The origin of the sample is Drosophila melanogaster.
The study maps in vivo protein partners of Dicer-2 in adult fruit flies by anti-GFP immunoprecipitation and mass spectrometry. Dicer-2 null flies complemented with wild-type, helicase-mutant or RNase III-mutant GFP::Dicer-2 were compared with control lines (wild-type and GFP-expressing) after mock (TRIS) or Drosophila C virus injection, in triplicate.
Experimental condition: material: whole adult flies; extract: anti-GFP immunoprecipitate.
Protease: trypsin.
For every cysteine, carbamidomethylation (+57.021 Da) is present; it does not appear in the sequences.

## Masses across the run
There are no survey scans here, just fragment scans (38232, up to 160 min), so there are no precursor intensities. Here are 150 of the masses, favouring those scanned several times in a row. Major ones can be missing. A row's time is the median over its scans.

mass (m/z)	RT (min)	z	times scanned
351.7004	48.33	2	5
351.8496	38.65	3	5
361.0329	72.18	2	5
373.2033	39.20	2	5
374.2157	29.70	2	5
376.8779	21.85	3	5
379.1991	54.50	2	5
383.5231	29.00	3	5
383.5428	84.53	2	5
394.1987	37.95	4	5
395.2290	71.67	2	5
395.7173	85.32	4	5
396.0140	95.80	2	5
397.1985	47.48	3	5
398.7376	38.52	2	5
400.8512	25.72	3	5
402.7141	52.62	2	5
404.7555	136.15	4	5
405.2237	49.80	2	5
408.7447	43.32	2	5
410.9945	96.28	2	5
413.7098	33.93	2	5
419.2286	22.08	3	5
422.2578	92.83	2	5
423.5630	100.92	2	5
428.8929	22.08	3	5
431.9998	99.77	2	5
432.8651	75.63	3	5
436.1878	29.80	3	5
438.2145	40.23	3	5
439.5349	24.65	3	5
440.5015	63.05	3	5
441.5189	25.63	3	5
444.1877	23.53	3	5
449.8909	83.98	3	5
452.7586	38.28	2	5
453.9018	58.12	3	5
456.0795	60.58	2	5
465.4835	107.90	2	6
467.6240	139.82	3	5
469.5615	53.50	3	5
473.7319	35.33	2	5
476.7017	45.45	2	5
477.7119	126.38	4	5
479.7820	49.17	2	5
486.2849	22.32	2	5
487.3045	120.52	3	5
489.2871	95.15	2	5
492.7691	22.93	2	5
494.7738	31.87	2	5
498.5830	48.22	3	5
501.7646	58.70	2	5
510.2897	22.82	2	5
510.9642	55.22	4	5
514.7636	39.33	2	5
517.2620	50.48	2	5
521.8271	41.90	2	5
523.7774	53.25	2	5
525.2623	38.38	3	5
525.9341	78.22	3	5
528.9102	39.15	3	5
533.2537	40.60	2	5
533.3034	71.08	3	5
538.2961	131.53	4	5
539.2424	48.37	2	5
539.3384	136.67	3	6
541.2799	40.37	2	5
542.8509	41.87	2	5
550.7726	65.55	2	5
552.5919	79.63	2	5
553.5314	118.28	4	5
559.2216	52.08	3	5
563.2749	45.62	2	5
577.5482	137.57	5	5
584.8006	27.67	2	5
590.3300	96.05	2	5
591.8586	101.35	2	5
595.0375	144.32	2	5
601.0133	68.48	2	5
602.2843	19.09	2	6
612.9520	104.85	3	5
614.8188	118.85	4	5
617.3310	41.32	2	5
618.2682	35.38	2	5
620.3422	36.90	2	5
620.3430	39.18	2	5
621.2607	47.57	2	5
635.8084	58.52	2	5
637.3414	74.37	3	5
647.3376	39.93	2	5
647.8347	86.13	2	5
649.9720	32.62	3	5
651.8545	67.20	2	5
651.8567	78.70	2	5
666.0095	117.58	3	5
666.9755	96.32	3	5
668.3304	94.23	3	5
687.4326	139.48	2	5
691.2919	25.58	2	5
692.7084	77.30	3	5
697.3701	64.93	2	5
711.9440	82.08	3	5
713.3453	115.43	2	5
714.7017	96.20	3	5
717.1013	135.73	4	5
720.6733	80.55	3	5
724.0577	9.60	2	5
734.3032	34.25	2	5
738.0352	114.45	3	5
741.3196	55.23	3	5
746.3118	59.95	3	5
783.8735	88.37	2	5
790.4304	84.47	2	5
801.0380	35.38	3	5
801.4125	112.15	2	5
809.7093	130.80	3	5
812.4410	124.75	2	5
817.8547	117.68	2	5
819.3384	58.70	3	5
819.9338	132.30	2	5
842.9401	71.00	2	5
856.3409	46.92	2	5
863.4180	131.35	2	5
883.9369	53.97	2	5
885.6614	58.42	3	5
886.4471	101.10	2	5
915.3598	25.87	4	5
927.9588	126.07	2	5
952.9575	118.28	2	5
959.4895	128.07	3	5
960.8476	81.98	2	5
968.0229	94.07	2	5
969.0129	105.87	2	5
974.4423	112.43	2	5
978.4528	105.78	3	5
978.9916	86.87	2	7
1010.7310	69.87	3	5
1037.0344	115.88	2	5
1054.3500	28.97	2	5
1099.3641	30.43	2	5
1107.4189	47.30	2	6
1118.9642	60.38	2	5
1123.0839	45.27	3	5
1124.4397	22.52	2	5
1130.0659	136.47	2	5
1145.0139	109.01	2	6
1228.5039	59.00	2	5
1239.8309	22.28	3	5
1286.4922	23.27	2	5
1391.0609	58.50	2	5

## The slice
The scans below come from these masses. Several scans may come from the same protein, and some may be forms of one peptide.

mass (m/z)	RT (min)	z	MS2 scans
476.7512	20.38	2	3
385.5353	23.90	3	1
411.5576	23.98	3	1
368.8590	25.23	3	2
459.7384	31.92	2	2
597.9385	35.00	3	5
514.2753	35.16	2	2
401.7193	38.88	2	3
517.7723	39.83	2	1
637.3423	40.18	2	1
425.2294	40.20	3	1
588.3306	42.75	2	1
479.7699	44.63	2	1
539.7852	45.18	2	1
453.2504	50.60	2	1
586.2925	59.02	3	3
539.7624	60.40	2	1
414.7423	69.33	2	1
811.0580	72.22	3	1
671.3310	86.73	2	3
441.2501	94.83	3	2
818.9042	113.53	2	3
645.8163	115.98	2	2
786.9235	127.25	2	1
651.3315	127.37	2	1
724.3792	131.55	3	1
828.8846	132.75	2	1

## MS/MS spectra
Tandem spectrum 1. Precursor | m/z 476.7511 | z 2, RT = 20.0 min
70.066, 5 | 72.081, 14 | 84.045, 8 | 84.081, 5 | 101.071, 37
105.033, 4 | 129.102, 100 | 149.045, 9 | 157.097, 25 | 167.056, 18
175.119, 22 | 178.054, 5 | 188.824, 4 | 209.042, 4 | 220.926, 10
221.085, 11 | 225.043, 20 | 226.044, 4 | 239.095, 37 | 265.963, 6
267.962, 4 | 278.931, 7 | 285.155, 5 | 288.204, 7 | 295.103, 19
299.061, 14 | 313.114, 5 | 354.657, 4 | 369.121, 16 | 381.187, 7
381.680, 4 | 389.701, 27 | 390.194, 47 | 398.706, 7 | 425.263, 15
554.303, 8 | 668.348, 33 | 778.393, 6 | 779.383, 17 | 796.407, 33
Proposed sequence: GVQNEHIR 99%
Peak labels: 72.08 = immonium V, 84.05 = immonium E-H2O, 101.07 = immonium Q, 129.10 = a2, 157.10 = b2, 175.12 = y1, 285.16 = b3, 288.20 = y2, 381.19 = b4-H2O, 390.19 = y6-NH3++, 398.71 = y6++, 425.26 = y3, 554.30 = y4, 668.35 = y5, 779.38 = y6-NH3, 796.41 = y6

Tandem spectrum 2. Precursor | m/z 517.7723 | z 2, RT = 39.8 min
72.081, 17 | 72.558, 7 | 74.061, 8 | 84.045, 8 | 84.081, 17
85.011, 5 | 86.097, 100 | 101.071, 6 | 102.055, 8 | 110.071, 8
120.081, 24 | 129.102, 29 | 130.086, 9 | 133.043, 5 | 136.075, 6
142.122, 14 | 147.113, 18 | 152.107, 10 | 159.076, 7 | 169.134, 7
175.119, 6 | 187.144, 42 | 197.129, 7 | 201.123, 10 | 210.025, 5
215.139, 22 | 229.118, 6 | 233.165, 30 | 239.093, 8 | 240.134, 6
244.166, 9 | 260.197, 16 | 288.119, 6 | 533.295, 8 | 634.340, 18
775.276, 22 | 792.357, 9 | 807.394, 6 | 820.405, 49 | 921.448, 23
Proposed sequence: LTGETGTDLK 99%
Peak labels: 74.06 = immonium T, 84.05 = immonium E-H2O, 84.08 = immonium K-NH3, 86.10 = immonium L/I, 102.06 = immonium E, 129.10 = y1-H2O, 130.09 = y1-NH3, 147.11 = y1, 159.08 = internal TG, 187.14 = a2, 197.13 = b2-H2O, 201.12 = internal DL-CO, 215.14 = b2, 229.12 = internal DL, 244.17 = a3, 260.20 = y2, 288.12 = internal TGE, 533.30 = y5, 634.34 = y6, 820.41 = y8, 921.45 = y9

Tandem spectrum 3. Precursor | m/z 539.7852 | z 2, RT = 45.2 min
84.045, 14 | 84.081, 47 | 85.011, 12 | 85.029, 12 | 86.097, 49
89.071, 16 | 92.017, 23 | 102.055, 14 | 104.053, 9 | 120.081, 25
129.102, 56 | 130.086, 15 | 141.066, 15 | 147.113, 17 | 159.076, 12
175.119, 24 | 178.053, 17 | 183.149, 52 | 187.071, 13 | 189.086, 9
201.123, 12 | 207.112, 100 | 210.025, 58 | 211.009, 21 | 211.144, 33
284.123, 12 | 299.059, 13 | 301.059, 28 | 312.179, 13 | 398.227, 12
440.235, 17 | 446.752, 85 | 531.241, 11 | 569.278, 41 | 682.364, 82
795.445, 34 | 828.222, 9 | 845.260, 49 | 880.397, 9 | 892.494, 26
Proposed sequence: ADPLLEQHR 99%
Peak labels: 84.05 = immonium E-H2O, 86.10 = immonium L/I, 102.06 = immonium E, 159.08 = a2, 175.12 = y1, 187.07 = b2, 284.12 = b3, 312.18 = y2, 398.23 = y6++, 440.24 = y3, 446.75 = y7++, 569.28 = y4, 682.36 = y5, 795.45 = y6, 892.49 = y7

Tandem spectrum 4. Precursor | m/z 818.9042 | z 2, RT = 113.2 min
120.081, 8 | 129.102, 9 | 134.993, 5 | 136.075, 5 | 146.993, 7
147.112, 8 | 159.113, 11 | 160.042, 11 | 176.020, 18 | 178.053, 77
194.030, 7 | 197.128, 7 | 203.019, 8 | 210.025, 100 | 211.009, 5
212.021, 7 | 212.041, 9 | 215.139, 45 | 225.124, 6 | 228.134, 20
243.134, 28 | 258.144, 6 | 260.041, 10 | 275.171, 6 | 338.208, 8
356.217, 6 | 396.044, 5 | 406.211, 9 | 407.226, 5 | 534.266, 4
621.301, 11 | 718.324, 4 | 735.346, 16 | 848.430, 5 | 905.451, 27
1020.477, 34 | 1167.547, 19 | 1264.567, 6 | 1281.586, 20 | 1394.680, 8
Proposed sequence: EILNFDGLNSQMQK 99%
Peak labels: 120.08 = immonium F, 129.10 = y1-H2O, 147.11 = y1, 215.14 = a2, 225.12 = b2-H2O, 228.13 = internal LN, 243.13 = b2, 258.14 = y2-NH3, 275.17 = y2, 338.21 = b3-H2O, 356.22 = b3, 406.21 = y3, 534.27 = y4, 621.30 = y5, 718.32 = y6-NH3, 735.35 = y6, 848.43 = y7, 905.45 = y8, 1020.48 = y9, 1167.55 = y10, 1264.57 = y11-NH3, 1281.59 = y11, 1394.68 = y12

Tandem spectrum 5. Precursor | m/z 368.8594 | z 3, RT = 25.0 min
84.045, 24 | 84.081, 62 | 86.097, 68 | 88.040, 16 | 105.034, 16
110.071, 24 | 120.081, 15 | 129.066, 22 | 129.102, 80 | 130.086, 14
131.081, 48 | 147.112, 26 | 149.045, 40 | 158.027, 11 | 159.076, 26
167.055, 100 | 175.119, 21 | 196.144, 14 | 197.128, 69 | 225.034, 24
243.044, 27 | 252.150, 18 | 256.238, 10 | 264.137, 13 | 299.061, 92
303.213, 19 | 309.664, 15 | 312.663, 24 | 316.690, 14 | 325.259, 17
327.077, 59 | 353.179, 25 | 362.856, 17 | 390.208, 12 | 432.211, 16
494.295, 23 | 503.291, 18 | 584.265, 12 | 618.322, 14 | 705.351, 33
Proposed sequence: QISASDAEKR 99%
Peak labels: 84.05 = immonium E-H2O, 84.08 = immonium K-NH3, 86.10 = immonium L/I, 88.04 = immonium D, 175.12 = y1, 252.15 = y4++, 303.21 = y2, 309.66 = y5++, 353.18 = y6++, 362.86 = parent-H2O+++, 432.21 = y8++, 503.29 = y4, 584.27 = b6-H2O, 618.32 = y5, 705.35 = y6

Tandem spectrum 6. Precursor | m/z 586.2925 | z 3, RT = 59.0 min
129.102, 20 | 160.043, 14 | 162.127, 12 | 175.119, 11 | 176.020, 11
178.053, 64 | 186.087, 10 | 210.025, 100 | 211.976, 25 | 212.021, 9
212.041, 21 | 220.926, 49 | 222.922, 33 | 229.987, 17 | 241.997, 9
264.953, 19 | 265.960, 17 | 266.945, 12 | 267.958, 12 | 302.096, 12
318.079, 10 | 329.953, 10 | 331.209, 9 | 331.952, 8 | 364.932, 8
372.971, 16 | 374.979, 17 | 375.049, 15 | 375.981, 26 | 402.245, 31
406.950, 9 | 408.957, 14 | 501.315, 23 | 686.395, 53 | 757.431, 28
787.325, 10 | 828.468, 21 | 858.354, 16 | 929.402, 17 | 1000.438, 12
Proposed sequence: GKGDAEDGGAAAAGQVAGVR 90%
Peak labels: 175.12 = y1, 186.09 = internal GGA, 302.10 = internal EDG, 331.21 = y3, 402.25 = y4, 501.32 = y5, 686.40 = y7, 757.43 = y8, 787.33 = b9, 828.47 = y9, 858.35 = b10, 929.40 = b11, 1000.44 = b12

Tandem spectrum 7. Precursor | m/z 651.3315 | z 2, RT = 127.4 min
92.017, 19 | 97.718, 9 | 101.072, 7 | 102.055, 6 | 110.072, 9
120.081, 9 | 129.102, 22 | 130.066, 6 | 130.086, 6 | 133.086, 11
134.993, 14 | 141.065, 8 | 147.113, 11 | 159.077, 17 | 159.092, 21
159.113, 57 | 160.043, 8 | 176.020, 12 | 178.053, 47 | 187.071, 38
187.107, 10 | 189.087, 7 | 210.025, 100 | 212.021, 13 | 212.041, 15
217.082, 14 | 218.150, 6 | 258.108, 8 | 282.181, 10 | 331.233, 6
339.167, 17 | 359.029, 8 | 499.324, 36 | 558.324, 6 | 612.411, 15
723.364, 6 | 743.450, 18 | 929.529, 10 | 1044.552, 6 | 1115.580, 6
Proposed sequence: GEADWMLPALAK 99%
Peak labels: 102.06 = immonium E, 129.10 = y1-H2O, 130.09 = y1-NH3, 147.11 = y1, 159.08 = a2, 159.09 = immonium W, 187.07 = b2, 218.15 = y2, 258.11 = b3, 282.18 = internal LPA, 331.23 = y3, 499.32 = y5, 612.41 = y6, 743.45 = y7, 929.53 = y8, 1044.55 = y9

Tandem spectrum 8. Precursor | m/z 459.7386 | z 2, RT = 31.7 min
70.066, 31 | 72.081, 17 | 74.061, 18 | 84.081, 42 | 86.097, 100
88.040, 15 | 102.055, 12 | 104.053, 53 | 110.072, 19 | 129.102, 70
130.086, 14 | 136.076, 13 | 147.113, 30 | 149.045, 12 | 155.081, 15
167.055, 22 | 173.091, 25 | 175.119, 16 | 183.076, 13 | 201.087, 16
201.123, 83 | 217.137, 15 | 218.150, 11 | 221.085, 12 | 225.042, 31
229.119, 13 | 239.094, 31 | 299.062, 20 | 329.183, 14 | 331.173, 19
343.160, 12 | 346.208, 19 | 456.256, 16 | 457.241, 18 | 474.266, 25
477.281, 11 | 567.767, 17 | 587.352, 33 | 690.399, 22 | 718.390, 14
Proposed sequence: EAMLQQAK 99%
Peak labels: 84.08 = immonium K-NH3, 86.10 = immonium L/I, 102.06 = a1, 104.05 = immonium M, 129.10 = y1-H2O, 130.09 = y1-NH3, 147.11 = y1, 173.09 = a2, 183.08 = b2-H2O, 201.09 = b2, 201.12 = y2-NH3, 218.15 = y2, 329.18 = y3-NH3, 346.21 = y3, 456.26 = y4-H2O, 457.24 = y4-NH3, 474.27 = y4, 587.35 = y5, 718.39 = y6

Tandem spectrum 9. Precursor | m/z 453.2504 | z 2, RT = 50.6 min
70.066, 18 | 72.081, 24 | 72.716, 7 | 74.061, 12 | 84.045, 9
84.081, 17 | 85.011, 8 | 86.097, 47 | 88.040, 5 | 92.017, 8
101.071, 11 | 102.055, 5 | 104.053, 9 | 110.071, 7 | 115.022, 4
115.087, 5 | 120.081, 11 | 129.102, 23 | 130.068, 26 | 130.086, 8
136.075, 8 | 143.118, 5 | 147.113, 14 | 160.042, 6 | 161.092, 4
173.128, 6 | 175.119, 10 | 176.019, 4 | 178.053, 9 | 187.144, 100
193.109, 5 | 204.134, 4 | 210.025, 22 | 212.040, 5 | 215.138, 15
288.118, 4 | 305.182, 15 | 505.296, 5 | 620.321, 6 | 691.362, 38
Proposed sequence: TIADKETK 98%
Peak labels: 74.06 = a1, 84.05 = immonium E-H2O, 84.08 = immonium K-NH3, 86.10 = immonium L/I, 88.04 = immonium D, 102.06 = immonium E, 129.10 = y1-H2O, 130.09 = y1-NH3, 147.11 = y1, 187.14 = a2, 215.14 = b2, 505.30 = y4, 620.32 = y5, 691.36 = y6

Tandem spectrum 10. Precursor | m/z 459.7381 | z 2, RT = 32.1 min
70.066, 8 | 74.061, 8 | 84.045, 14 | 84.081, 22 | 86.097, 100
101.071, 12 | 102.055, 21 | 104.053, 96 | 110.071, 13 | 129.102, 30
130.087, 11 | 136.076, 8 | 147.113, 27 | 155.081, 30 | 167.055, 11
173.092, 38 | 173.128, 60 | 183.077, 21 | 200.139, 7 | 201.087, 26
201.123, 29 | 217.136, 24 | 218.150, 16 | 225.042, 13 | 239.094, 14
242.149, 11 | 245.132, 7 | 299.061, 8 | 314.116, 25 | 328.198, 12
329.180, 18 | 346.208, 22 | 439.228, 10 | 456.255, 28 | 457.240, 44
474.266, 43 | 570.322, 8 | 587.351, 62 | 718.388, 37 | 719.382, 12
Same precursor as scan 8 and at about the same time. Recurring here: that scan's b2, y1, y2, y3, y4, y5 and y6.
Proposed sequence: EAMLQQAK 99%
Peak labels: 84.05 = immonium E-H2O, 84.08 = immonium K-NH3, 86.10 = immonium L/I, 101.07 = immonium Q, 102.06 = a1, 104.05 = immonium M, 129.10 = y1-H2O, 130.09 = y1-NH3, 147.11 = y1, 173.09 = a2, 183.08 = b2-H2O, 200.14 = y2-H2O, 201.09 = b2, 201.12 = y2-NH3, 217.14 = internal ML-CO, 218.15 = y2, 242.15 = internal LQ, 245.13 = internal ML, 314.12 = b3-H2O, 328.20 = y3-H2O, 329.18 = y3-NH3, 346.21 = y3, 456.26 = y4-H2O, 457.24 = y4-NH3, 474.27 = y4, 570.32 = y5-NH3, 587.35 = y5, 718.39 = y6

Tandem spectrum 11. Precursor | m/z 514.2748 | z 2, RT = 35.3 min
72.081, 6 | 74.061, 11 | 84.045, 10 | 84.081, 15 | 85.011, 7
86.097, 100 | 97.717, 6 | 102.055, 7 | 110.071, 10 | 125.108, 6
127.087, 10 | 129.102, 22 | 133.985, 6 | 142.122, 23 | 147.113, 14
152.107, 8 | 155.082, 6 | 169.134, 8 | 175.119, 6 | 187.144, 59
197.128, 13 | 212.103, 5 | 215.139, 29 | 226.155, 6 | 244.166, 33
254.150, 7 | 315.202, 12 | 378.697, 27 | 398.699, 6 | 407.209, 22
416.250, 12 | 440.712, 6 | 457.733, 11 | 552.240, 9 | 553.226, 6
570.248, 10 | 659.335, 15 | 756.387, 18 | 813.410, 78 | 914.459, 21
Proposed sequence: LTGPNETAPK 99%
Peak labels: 74.06 = immonium T, 84.05 = immonium E-H2O, 84.08 = immonium K-NH3, 86.10 = immonium L/I, 102.06 = immonium E, 127.09 = internal GP-CO, 129.10 = y1-H2O, 147.11 = y1, 155.08 = internal GP, 187.14 = a2, 197.13 = b2-H2O, 212.10 = internal PN, 215.14 = b2, 226.16 = y2-H2O, 244.17 = y2, 254.15 = b3-H2O, 315.20 = y3, 378.70 = y7++, 398.70 = y8-NH3++, 407.21 = y8++, 416.25 = y4, 457.73 = y9++, 659.34 = y6, 756.39 = y7, 813.41 = y8, 914.46 = y9

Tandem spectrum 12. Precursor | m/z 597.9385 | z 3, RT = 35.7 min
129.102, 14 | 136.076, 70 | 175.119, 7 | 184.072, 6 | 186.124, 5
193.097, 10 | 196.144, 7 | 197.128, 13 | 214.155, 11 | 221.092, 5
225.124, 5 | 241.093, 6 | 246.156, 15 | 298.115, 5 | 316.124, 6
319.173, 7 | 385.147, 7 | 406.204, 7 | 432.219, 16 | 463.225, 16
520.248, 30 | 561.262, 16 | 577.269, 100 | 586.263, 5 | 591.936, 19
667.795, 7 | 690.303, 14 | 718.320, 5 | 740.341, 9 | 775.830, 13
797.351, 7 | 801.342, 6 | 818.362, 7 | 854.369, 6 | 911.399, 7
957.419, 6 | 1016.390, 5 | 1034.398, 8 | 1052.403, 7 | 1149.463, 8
Proposed sequence: QLDTGKSEDQEEGEAR 99%
Peak labels: 175.12 = y1, 214.16 = a2, 225.12 = b2-NH3, 246.16 = y2, 432.22 = y4, 561.26 = y5, 591.94 = parent-H2O+++, 667.80 = y12++, 690.30 = y6, 718.32 = y13++, 775.83 = y14++, 801.34 = y7-NH3, 818.36 = y7, 957.42 = b9-NH3, 1149.46 = y10
Further peaks fit a co-eluting peptide: GGSGGSYGGGGSGGGYGGGSGSR/3 at m/z 597.91, with 316.12 = b5, 319.17 = y3, 406.20 = y4, 463.23 = y5, 520.25 = y6, 577.27 = y7, 797.35 = y9, 854.37 = y10, 911.40 = y11, 1052.40 = b15

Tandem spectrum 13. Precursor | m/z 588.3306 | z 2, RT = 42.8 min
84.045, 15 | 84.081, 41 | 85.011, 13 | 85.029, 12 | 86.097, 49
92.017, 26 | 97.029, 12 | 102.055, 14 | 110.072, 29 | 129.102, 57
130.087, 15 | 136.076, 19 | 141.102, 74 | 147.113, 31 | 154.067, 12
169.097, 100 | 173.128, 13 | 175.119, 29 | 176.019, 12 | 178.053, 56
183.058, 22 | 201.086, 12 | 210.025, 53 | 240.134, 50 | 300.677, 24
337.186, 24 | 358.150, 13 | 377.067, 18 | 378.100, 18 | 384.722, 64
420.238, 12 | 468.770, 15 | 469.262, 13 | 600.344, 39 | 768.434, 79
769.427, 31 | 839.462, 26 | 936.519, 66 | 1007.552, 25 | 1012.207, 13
Proposed sequence: APAPAPAPVQTR 99%
Peak labels: 84.05 = immonium Q-NH3, 141.10 = a2, 169.10 = b2, 175.12 = y1, 240.13 = b3, 337.19 = b4, 384.72 = y7++, 420.24 = y8++, 468.77 = y9++, 600.34 = y5, 768.43 = y7, 839.46 = y8, 936.52 = y9, 1007.55 = y10

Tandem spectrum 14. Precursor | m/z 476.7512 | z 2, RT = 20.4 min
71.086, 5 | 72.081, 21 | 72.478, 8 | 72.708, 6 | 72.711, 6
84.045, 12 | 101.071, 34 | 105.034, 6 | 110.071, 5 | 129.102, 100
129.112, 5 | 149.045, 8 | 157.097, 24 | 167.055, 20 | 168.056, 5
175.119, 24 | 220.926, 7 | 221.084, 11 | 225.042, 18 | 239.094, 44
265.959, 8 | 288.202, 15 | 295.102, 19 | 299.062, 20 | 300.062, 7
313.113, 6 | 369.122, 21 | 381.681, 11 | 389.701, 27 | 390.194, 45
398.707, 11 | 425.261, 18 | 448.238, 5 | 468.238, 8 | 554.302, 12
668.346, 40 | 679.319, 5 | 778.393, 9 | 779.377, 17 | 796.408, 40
Same precursor as scan 1 and at about the same time. Recurring here: scan 1's b2, y1, y2, y3, y4, y5, y6 and y6++.
Proposed sequence: GVQNEHIR 99%
Peak labels: 72.08 = immonium V, 84.05 = immonium E-H2O, 101.07 = immonium Q, 110.07 = immonium H, 129.10 = a2, 129.11 = immonium R, 157.10 = b2, 175.12 = y1, 288.20 = y2, 389.70 = b7++, 390.19 = y6-NH3++, 398.71 = y6++, 425.26 = y3, 448.24 = y7++, 468.24 = parent-NH3++, 554.30 = y4, 668.35 = y5, 778.39 = b7, 779.38 = y6-NH3, 796.41 = y6

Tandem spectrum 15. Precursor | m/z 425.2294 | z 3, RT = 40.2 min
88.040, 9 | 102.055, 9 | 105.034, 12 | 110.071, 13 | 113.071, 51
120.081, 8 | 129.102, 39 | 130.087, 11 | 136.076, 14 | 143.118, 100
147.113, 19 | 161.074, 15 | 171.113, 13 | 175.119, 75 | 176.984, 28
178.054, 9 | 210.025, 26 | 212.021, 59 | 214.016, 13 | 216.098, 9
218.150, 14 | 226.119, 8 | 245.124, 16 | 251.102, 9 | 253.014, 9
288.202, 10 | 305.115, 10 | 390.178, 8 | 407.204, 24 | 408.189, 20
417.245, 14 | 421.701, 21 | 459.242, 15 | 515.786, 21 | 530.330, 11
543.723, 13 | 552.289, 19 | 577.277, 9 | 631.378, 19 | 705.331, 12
Proposed sequence: GIDDNKTLAQAK 99%
Peak labels: 88.04 = immonium D, 129.10 = y1-H2O, 130.09 = y1-NH3, 143.12 = a2, 147.11 = y1, 171.11 = b2, 218.15 = y2, 417.25 = y4, 530.33 = y5, 552.29 = y10++, 631.38 = y6

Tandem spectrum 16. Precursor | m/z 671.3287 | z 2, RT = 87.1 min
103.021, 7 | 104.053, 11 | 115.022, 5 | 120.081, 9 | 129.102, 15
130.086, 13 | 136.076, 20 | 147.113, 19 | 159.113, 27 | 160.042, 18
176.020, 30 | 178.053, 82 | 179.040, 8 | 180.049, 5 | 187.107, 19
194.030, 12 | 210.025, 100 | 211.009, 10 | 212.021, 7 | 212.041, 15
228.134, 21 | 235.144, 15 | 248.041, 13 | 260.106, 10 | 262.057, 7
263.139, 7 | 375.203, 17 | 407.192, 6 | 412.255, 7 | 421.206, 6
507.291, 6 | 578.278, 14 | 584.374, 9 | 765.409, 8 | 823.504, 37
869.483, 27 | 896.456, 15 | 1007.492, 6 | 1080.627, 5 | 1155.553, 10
Proposed sequence: SVMQMKEDFVK 90%
Peak labels: 104.05 = immonium M, 120.08 = immonium F, 129.10 = y1-H2O, 130.09 = y1-NH3, 147.11 = y1, 159.11 = a2, 187.11 = b2, 578.28 = y9++, 765.41 = y6, 896.46 = y7, 1007.49 = y8-NH3, 1155.55 = y9

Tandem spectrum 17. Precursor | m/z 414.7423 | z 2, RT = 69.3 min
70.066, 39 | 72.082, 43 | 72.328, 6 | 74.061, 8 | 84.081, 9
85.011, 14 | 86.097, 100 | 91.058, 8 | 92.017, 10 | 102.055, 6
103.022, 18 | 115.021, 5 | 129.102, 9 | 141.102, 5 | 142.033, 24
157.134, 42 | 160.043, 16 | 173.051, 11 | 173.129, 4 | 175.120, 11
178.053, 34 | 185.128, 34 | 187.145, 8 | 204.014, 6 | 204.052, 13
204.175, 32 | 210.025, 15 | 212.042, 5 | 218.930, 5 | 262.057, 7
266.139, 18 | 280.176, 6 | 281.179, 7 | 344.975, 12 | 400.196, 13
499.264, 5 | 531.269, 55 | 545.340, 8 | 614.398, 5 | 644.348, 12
Proposed sequence: AIIPCVR 85% or another sequence or form 15%
Peak labels: 70.07 = immonium P, 72.08 = immonium V, 86.10 = immonium L/I, 157.13 = a2, 175.12 = y1, 185.13 = b2, 266.14 = y4++, 531.27 = y4, 644.35 = y5

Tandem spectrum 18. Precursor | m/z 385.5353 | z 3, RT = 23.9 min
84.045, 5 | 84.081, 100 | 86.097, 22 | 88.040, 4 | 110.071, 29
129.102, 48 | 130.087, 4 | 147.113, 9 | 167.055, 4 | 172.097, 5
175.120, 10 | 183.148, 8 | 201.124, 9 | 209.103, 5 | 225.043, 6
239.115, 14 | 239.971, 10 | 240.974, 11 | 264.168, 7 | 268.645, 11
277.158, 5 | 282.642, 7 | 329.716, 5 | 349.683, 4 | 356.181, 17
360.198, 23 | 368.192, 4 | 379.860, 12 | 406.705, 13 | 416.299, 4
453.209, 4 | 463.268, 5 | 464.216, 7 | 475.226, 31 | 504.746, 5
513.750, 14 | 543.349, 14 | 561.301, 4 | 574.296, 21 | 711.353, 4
Proposed sequence: KVDTHVDGQR 99%
Peak labels: 84.05 = immonium Q-NH3, 84.08 = immonium K-NH3, 88.04 = immonium D, 110.07 = immonium H, 175.12 = y1, 282.64 = b5-NH3++, 356.18 = y6++, 360.20 = y3, 379.86 = parent-NH3+++, 406.71 = y7++, 453.21 = internal VDTH, 464.22 = y8++, 475.23 = y4, 504.75 = y9-H2O++, 513.75 = y9++, 574.30 = y5, 711.35 = y6

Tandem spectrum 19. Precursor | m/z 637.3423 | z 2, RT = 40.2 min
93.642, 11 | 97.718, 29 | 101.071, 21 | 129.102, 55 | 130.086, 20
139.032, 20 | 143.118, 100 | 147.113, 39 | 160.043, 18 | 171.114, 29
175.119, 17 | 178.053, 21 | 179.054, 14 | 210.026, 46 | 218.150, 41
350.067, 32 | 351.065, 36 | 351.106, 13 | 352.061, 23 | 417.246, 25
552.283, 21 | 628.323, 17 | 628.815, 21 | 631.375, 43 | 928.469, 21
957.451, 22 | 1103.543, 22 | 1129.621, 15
Same neutral mass as scan 15, at another charge and at about the same time. Shared peaks include that scan's b2, y1, y2, y4, y6 and y10++.
Proposed sequence: GIDDNKTLAQAK 99%
Peak labels: 101.07 = immonium Q, 129.10 = y1-H2O, 130.09 = y1-NH3, 143.12 = a2, 147.11 = y1, 171.11 = b2, 218.15 = y2, 417.25 = y4, 552.28 = y10++, 631.38 = y6, 928.47 = b9

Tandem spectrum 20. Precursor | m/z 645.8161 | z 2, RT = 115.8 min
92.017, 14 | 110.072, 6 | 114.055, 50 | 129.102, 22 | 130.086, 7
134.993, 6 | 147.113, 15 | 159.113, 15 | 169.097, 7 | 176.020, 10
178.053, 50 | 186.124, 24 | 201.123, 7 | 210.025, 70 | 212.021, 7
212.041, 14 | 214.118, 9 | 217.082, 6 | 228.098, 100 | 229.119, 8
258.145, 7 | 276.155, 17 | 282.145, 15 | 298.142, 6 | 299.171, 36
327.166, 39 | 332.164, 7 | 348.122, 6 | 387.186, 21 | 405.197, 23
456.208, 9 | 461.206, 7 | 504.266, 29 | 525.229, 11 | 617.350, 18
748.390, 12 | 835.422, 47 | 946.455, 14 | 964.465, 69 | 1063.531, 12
Proposed sequence: [+42.0106]-ANVESMIVEEK 99%
Peak labels: 114.06 = b1, 129.10 = y1-H2O, 130.09 = y1-NH3, 147.11 = y1, 186.12 = internal NV-CO, 201.12 = internal VE-CO, 214.12 = internal NV, 217.08 = internal ES, 228.10 = b2, 229.12 = internal VE, 258.15 = y2-H2O, 276.16 = y2, 299.17 = a3, 327.17 = b3, 332.16 = internal SMI, 348.12 = internal ESM, 387.19 = y3-H2O, 405.20 = y3, 456.21 = b4, 461.21 = internal ESMI, 504.27 = y4, 525.23 = b5-H2O, 617.35 = y5, 748.39 = y6, 835.42 = y7, 946.46 = y8-H2O, 964.47 = y8, 1063.53 = y9

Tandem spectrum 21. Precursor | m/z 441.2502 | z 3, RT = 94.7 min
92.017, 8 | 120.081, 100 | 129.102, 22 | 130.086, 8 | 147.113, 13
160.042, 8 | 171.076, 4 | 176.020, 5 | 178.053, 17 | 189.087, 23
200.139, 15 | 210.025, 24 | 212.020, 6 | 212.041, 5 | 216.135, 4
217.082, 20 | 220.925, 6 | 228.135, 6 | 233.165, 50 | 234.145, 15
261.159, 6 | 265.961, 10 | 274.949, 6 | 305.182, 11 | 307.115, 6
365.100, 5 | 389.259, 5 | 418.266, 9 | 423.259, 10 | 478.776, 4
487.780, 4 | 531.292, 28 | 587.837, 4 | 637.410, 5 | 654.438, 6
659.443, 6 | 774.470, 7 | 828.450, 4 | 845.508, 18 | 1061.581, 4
Proposed sequence: FISEADKLLASK 99%
Peak labels: 120.08 = immonium F, 129.10 = y1-H2O, 130.09 = y1-NH3, 147.11 = y1, 189.09 = internal SE-CO, 216.14 = y2-H2O, 217.08 = internal SE, 233.17 = a2, 234.15 = y2, 261.16 = b2, 305.18 = y3, 418.27 = y4, 423.26 = y8++, 478.78 = y9-H2O++, 487.78 = y9++, 531.29 = y10++, 587.84 = y11++, 659.44 = y6, 774.47 = y7, 845.51 = y8, 1061.58 = y10

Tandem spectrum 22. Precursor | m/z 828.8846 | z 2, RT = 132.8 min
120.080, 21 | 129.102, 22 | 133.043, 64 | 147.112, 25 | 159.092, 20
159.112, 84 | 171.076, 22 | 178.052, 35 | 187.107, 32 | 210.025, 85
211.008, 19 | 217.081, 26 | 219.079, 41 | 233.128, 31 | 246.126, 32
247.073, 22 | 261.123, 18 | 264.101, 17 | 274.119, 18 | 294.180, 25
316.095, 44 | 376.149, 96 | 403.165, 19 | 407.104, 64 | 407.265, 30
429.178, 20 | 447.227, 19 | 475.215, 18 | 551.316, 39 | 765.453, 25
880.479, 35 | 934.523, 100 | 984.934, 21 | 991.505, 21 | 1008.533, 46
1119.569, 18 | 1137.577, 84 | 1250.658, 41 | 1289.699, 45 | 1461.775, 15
Proposed sequence: DMCLEQDTLGSFLK 99%
Peak labels: 120.08 = immonium F, 129.10 = y1-H2O, 133.04 = immonium C(cam), 147.11 = y1, 219.08 = a2, 247.07 = b2, 403.17 = internal CLE, 407.10 = b3, 407.27 = y3, 551.32 = y5, 765.45 = y7, 880.48 = y8, 991.51 = y9-NH3, 1008.53 = y9, 1119.57 = y10-H2O, 1137.58 = y10, 1250.66 = y11

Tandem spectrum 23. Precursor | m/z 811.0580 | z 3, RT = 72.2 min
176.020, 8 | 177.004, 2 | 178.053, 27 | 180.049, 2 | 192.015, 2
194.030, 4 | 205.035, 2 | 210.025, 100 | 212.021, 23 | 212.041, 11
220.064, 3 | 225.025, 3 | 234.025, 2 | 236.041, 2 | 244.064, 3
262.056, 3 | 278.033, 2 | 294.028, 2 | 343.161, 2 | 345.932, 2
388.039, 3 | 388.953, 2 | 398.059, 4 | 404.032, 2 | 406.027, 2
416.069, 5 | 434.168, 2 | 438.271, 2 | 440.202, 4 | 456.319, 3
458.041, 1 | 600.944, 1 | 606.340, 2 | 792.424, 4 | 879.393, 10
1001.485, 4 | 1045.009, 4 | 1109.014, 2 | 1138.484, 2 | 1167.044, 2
Proposed sequence: VDQSGNVRPLVQSGDPNESYGGR 60% or another sequence or form 40%
Peak labels: 343.16 = b3, 440.20 = y8++, 879.39 = y8, 1001.49 = y19++, 1045.01 = y20++, 1109.01 = y21++, 1138.48 = y11

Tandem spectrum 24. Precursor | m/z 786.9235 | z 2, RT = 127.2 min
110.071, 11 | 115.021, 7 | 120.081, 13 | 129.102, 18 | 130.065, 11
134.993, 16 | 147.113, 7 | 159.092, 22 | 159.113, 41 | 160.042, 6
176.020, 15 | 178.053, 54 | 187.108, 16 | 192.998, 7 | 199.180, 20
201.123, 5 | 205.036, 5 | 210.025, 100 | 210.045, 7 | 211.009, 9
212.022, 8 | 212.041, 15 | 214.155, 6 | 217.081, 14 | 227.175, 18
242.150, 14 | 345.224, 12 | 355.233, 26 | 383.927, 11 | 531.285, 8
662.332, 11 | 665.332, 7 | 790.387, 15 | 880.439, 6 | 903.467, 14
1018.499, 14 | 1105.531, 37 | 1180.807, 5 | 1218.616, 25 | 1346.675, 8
Proposed sequence: LLQLSDLQMADVAR 99%
Peak labels: 199.18 = a2, 227.18 = b2, 345.22 = y3, 355.23 = b3, 531.29 = y5, 662.33 = y6, 665.33 = y12-NH3++, 790.39 = y7, 903.47 = y8, 1018.50 = y9, 1105.53 = y10, 1218.62 = y11, 1346.68 = y12

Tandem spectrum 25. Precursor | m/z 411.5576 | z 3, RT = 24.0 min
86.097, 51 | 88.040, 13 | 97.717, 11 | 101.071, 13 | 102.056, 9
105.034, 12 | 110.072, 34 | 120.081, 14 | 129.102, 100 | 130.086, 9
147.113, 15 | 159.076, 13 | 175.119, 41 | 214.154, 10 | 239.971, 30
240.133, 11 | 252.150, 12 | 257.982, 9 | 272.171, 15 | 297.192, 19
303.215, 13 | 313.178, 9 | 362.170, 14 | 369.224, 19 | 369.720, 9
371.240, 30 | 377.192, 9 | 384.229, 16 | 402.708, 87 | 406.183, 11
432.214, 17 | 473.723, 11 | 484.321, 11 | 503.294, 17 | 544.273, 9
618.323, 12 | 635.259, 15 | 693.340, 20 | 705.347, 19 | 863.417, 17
Relative to scan 5, this peptide measures about 128.09 Da heavier. Shared peaks include that scan's y1, y2, y4, y4++, y5, y6 and y8++.
Proposed sequence: KQISASDAEKR 99%
Peak labels: 86.10 = immonium L/I, 88.04 = immonium D, 101.07 = immonium Q, 102.06 = immonium E, 120.08 = b2-H2O++, 175.12 = y1, 240.13 = b2-NH3, 252.15 = y4++, 303.22 = y2, 432.21 = y8++, 503.29 = y4, 544.27 = y10-NH3++, 618.32 = y5, 705.35 = y6, 863.42 = y8

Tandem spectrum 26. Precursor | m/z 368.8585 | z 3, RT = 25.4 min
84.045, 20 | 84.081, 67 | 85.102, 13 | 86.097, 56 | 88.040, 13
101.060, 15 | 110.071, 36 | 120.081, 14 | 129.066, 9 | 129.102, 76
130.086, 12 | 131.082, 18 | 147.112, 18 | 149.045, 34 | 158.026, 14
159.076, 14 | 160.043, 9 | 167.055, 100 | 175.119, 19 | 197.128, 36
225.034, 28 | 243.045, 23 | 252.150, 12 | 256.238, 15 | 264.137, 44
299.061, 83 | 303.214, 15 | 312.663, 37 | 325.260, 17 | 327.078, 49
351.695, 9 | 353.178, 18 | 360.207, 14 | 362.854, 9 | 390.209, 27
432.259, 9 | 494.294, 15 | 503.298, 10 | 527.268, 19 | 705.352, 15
The same precursor as scan 5 and at about the same time. The peaks in common include that scan's y1, y2, y4, y4++, y6 and y6++.
Proposed sequence: QISASDAEKR 98%
Peak labels: 84.05 = immonium E-H2O, 84.08 = immonium K-NH3, 86.10 = immonium L/I, 88.04 = immonium D, 175.12 = y1, 252.15 = y4++, 303.21 = y2, 353.18 = y6++, 362.85 = parent-H2O+++, 432.26 = y3, 503.30 = y4, 705.35 = y6

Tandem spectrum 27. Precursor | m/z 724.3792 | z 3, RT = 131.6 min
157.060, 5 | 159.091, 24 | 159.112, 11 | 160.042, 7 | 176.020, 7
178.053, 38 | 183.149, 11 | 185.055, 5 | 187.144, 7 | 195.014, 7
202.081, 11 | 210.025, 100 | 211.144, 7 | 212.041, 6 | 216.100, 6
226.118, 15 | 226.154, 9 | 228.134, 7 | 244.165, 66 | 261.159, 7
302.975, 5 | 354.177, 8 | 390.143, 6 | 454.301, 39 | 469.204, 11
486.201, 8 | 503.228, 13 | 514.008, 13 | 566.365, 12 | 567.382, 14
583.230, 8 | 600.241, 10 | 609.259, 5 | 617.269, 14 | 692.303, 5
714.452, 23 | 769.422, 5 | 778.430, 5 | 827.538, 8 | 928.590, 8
Proposed sequence: SGMNLNPQQDGTTLFIPIPK 90%
Peak labels: 226.15 = y2-H2O, 244.17 = y2, 354.18 = internal PQQ, 390.14 = b4, 454.30 = y4, 469.20 = internal PQQD, 486.20 = b5-NH3, 503.23 = b5, 567.38 = y5, 600.24 = b6-NH3, 617.27 = b6, 714.45 = y6, 769.42 = y14-NH3++, 827.54 = y7, 928.59 = y8

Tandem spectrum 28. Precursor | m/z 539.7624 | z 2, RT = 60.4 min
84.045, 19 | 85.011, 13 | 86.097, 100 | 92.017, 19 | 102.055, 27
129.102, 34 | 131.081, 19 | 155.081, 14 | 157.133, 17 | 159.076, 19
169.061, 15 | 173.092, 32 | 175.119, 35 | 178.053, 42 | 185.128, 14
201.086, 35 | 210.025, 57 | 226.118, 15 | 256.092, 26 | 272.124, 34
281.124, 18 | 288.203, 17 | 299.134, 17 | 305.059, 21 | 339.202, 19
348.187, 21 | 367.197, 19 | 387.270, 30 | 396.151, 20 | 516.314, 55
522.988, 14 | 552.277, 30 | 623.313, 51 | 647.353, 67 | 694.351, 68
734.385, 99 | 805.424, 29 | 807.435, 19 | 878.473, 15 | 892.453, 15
Proposed sequence: EGSASMEVLR 99%
Peak labels: 84.05 = immonium E-H2O, 86.10 = immonium L/I, 102.06 = a1, 159.08 = a2, 169.06 = b2-H2O, 175.12 = y1, 256.09 = b3-H2O, 288.20 = y2, 387.27 = y3, 516.31 = y4, 647.35 = y5, 734.39 = y6, 805.42 = y7, 892.45 = y8
Further peaks fit a co-eluting peptide: EAALAAGFSNK/2 at m/z 539.78, with 201.09 = b2, 272.12 = b3, 348.19 = y3, 552.28 = y5, 623.31 = y6, 694.35 = y7, 807.44 = y8, 878.47 = y9

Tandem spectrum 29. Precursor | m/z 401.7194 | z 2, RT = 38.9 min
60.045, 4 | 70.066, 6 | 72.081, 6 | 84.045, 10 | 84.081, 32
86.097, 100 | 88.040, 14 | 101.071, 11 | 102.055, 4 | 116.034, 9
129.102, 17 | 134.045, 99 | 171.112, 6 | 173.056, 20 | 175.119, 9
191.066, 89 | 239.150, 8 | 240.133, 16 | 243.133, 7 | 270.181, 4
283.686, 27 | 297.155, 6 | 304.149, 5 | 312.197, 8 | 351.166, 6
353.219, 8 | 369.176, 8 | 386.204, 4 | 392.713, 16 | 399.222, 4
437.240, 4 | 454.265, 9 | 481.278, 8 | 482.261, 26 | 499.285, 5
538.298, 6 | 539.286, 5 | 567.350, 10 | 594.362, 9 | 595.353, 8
Proposed sequence: QKELLGD 99%
Peak labels: 84.05 = immonium E-H2O, 84.08 = immonium K-NH3, 86.10 = immonium L/I, 88.04 = immonium D, 101.07 = a1, 102.06 = immonium E, 116.03 = y1-H2O, 134.05 = y1, 171.11 = internal LG, 173.06 = y2-H2O, 191.07 = y2, 239.15 = b2-H2O, 240.13 = b2-NH3, 243.13 = internal EL, 304.15 = y3, 369.18 = b3-NH3, 386.20 = b3, 392.71 = parent-H2O++, 399.22 = y4-H2O, 481.28 = b4-H2O, 482.26 = b4-NH3, 499.29 = b4, 594.36 = b5-H2O

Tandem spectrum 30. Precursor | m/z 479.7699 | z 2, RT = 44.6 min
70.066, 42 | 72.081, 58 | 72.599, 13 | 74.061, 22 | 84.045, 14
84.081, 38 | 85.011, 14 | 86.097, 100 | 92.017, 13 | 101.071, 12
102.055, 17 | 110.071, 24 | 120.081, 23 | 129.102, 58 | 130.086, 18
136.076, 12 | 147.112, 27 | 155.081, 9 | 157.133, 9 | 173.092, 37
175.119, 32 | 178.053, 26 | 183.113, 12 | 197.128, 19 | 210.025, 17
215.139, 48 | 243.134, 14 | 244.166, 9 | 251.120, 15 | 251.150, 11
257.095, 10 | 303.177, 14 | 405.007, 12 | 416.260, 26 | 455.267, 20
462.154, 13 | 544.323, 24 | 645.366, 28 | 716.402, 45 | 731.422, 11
Proposed sequence: ELATQIQR 99%
Peak labels: 74.06 = immonium T, 84.05 = immonium E-H2O, 86.10 = immonium L/I, 101.07 = immonium Q, 102.06 = a1, 175.12 = y1, 215.14 = a2, 243.13 = b2, 303.18 = y2, 416.26 = y3, 544.32 = y4, 645.37 = y5, 716.40 = y6

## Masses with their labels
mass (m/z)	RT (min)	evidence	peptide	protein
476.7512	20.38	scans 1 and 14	GVQNEHIR	mRRF1
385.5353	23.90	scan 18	KVDTHVDGQR	CG9213
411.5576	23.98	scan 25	KQISASDAEKR	CG9213
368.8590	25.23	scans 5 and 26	QISASDAEKR	CG9213
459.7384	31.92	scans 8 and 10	EAMLQQAK	CG9213
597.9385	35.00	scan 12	QLDTGKSEDQEEGEAR	Brr2
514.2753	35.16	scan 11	LTGPNETAPK	Brr2
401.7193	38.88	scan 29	QKELLGD	mRRF1
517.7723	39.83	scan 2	LTGETGTDLK	Brr2
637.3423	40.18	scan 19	GIDDNKTLAQAK	Bin1
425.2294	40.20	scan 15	GIDDNKTLAQAK	Bin1
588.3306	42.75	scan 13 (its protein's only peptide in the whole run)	APAPAPAPVQTR	Chchd2 (rests on one peptide)
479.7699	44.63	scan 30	ELATQIQR	eIF4A
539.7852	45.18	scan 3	ADPLLEQHR	Brr2
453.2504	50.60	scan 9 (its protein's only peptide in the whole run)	TIADKETK	Mgtor (rests on one peptide)
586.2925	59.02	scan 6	GKGDAEDGGAAAAGQVAGVR	Brr2
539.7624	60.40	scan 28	EGSASMEVLR	Brr2
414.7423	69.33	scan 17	AIIPCVR	eIF4A
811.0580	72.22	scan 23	VDQSGNVRPLVQSGDPNESYGGR (uncertain)	CG9213, if the peptide is right
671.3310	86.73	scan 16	SVMQMKEDFVK	mRRF1
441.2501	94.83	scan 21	FISEADKLLASK	mRRF1
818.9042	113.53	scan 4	EILNFDGLNSQMQK	mRRF1
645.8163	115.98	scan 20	[+42.0106]-ANVESMIVEEK	Bin1
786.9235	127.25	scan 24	LLQLSDLQMADVAR	Brr2
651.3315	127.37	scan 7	GEADWMLPALAK	CG9213
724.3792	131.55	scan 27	SGMNLNPQQDGTTLFIPIPK	mRRF1
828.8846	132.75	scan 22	DMCLEQDTLGSFLK	Brr2

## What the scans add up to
- Scans 1, 4, 14, 16, 21, 27 and 29: 6 peptides of Ribosome-recycling factor, mitochondrial (mRRF1, Q8T0M6). These scans cover residues 73-97, 157-176, 202-209 and 236-254 of its 254 residues.
- Scans 2, 3, 6, 11, 12, 22, 24 and 28: 8 peptides of U5 small nuclear ribonucleoprotein 200 kDa helicase (Brr2, Q9VUV9). These scans cover residues 367-382, 387-406, 740-763, 945-953, 1407-1416, 1878-1887 and 2000-2013 of its 2142 residues.
- Scans 5, 7, 8, 10, 18, 25 and 26: 5 peptides of CWF19-like protein 2 homolog (CG9213, Q9VXT5). These scans cover residues 24-31, 48-59, 380-389 and 444-454 of its 687 residues. Scan 23 may belong here too.
- Scans 15, 19 and 20: 2 peptides of Histone deacetylase complex subunit SAP18 (Bin1, Q9VEX9). These scans cover residues 2-12 and 112-123 of its 150 residues.
- Scans 17 and 30: 2 peptides of Eukaryotic initiation factor 4A (eIF4A, Q02748). These scans cover residues 60-66 and 109-116 of its 403 residues.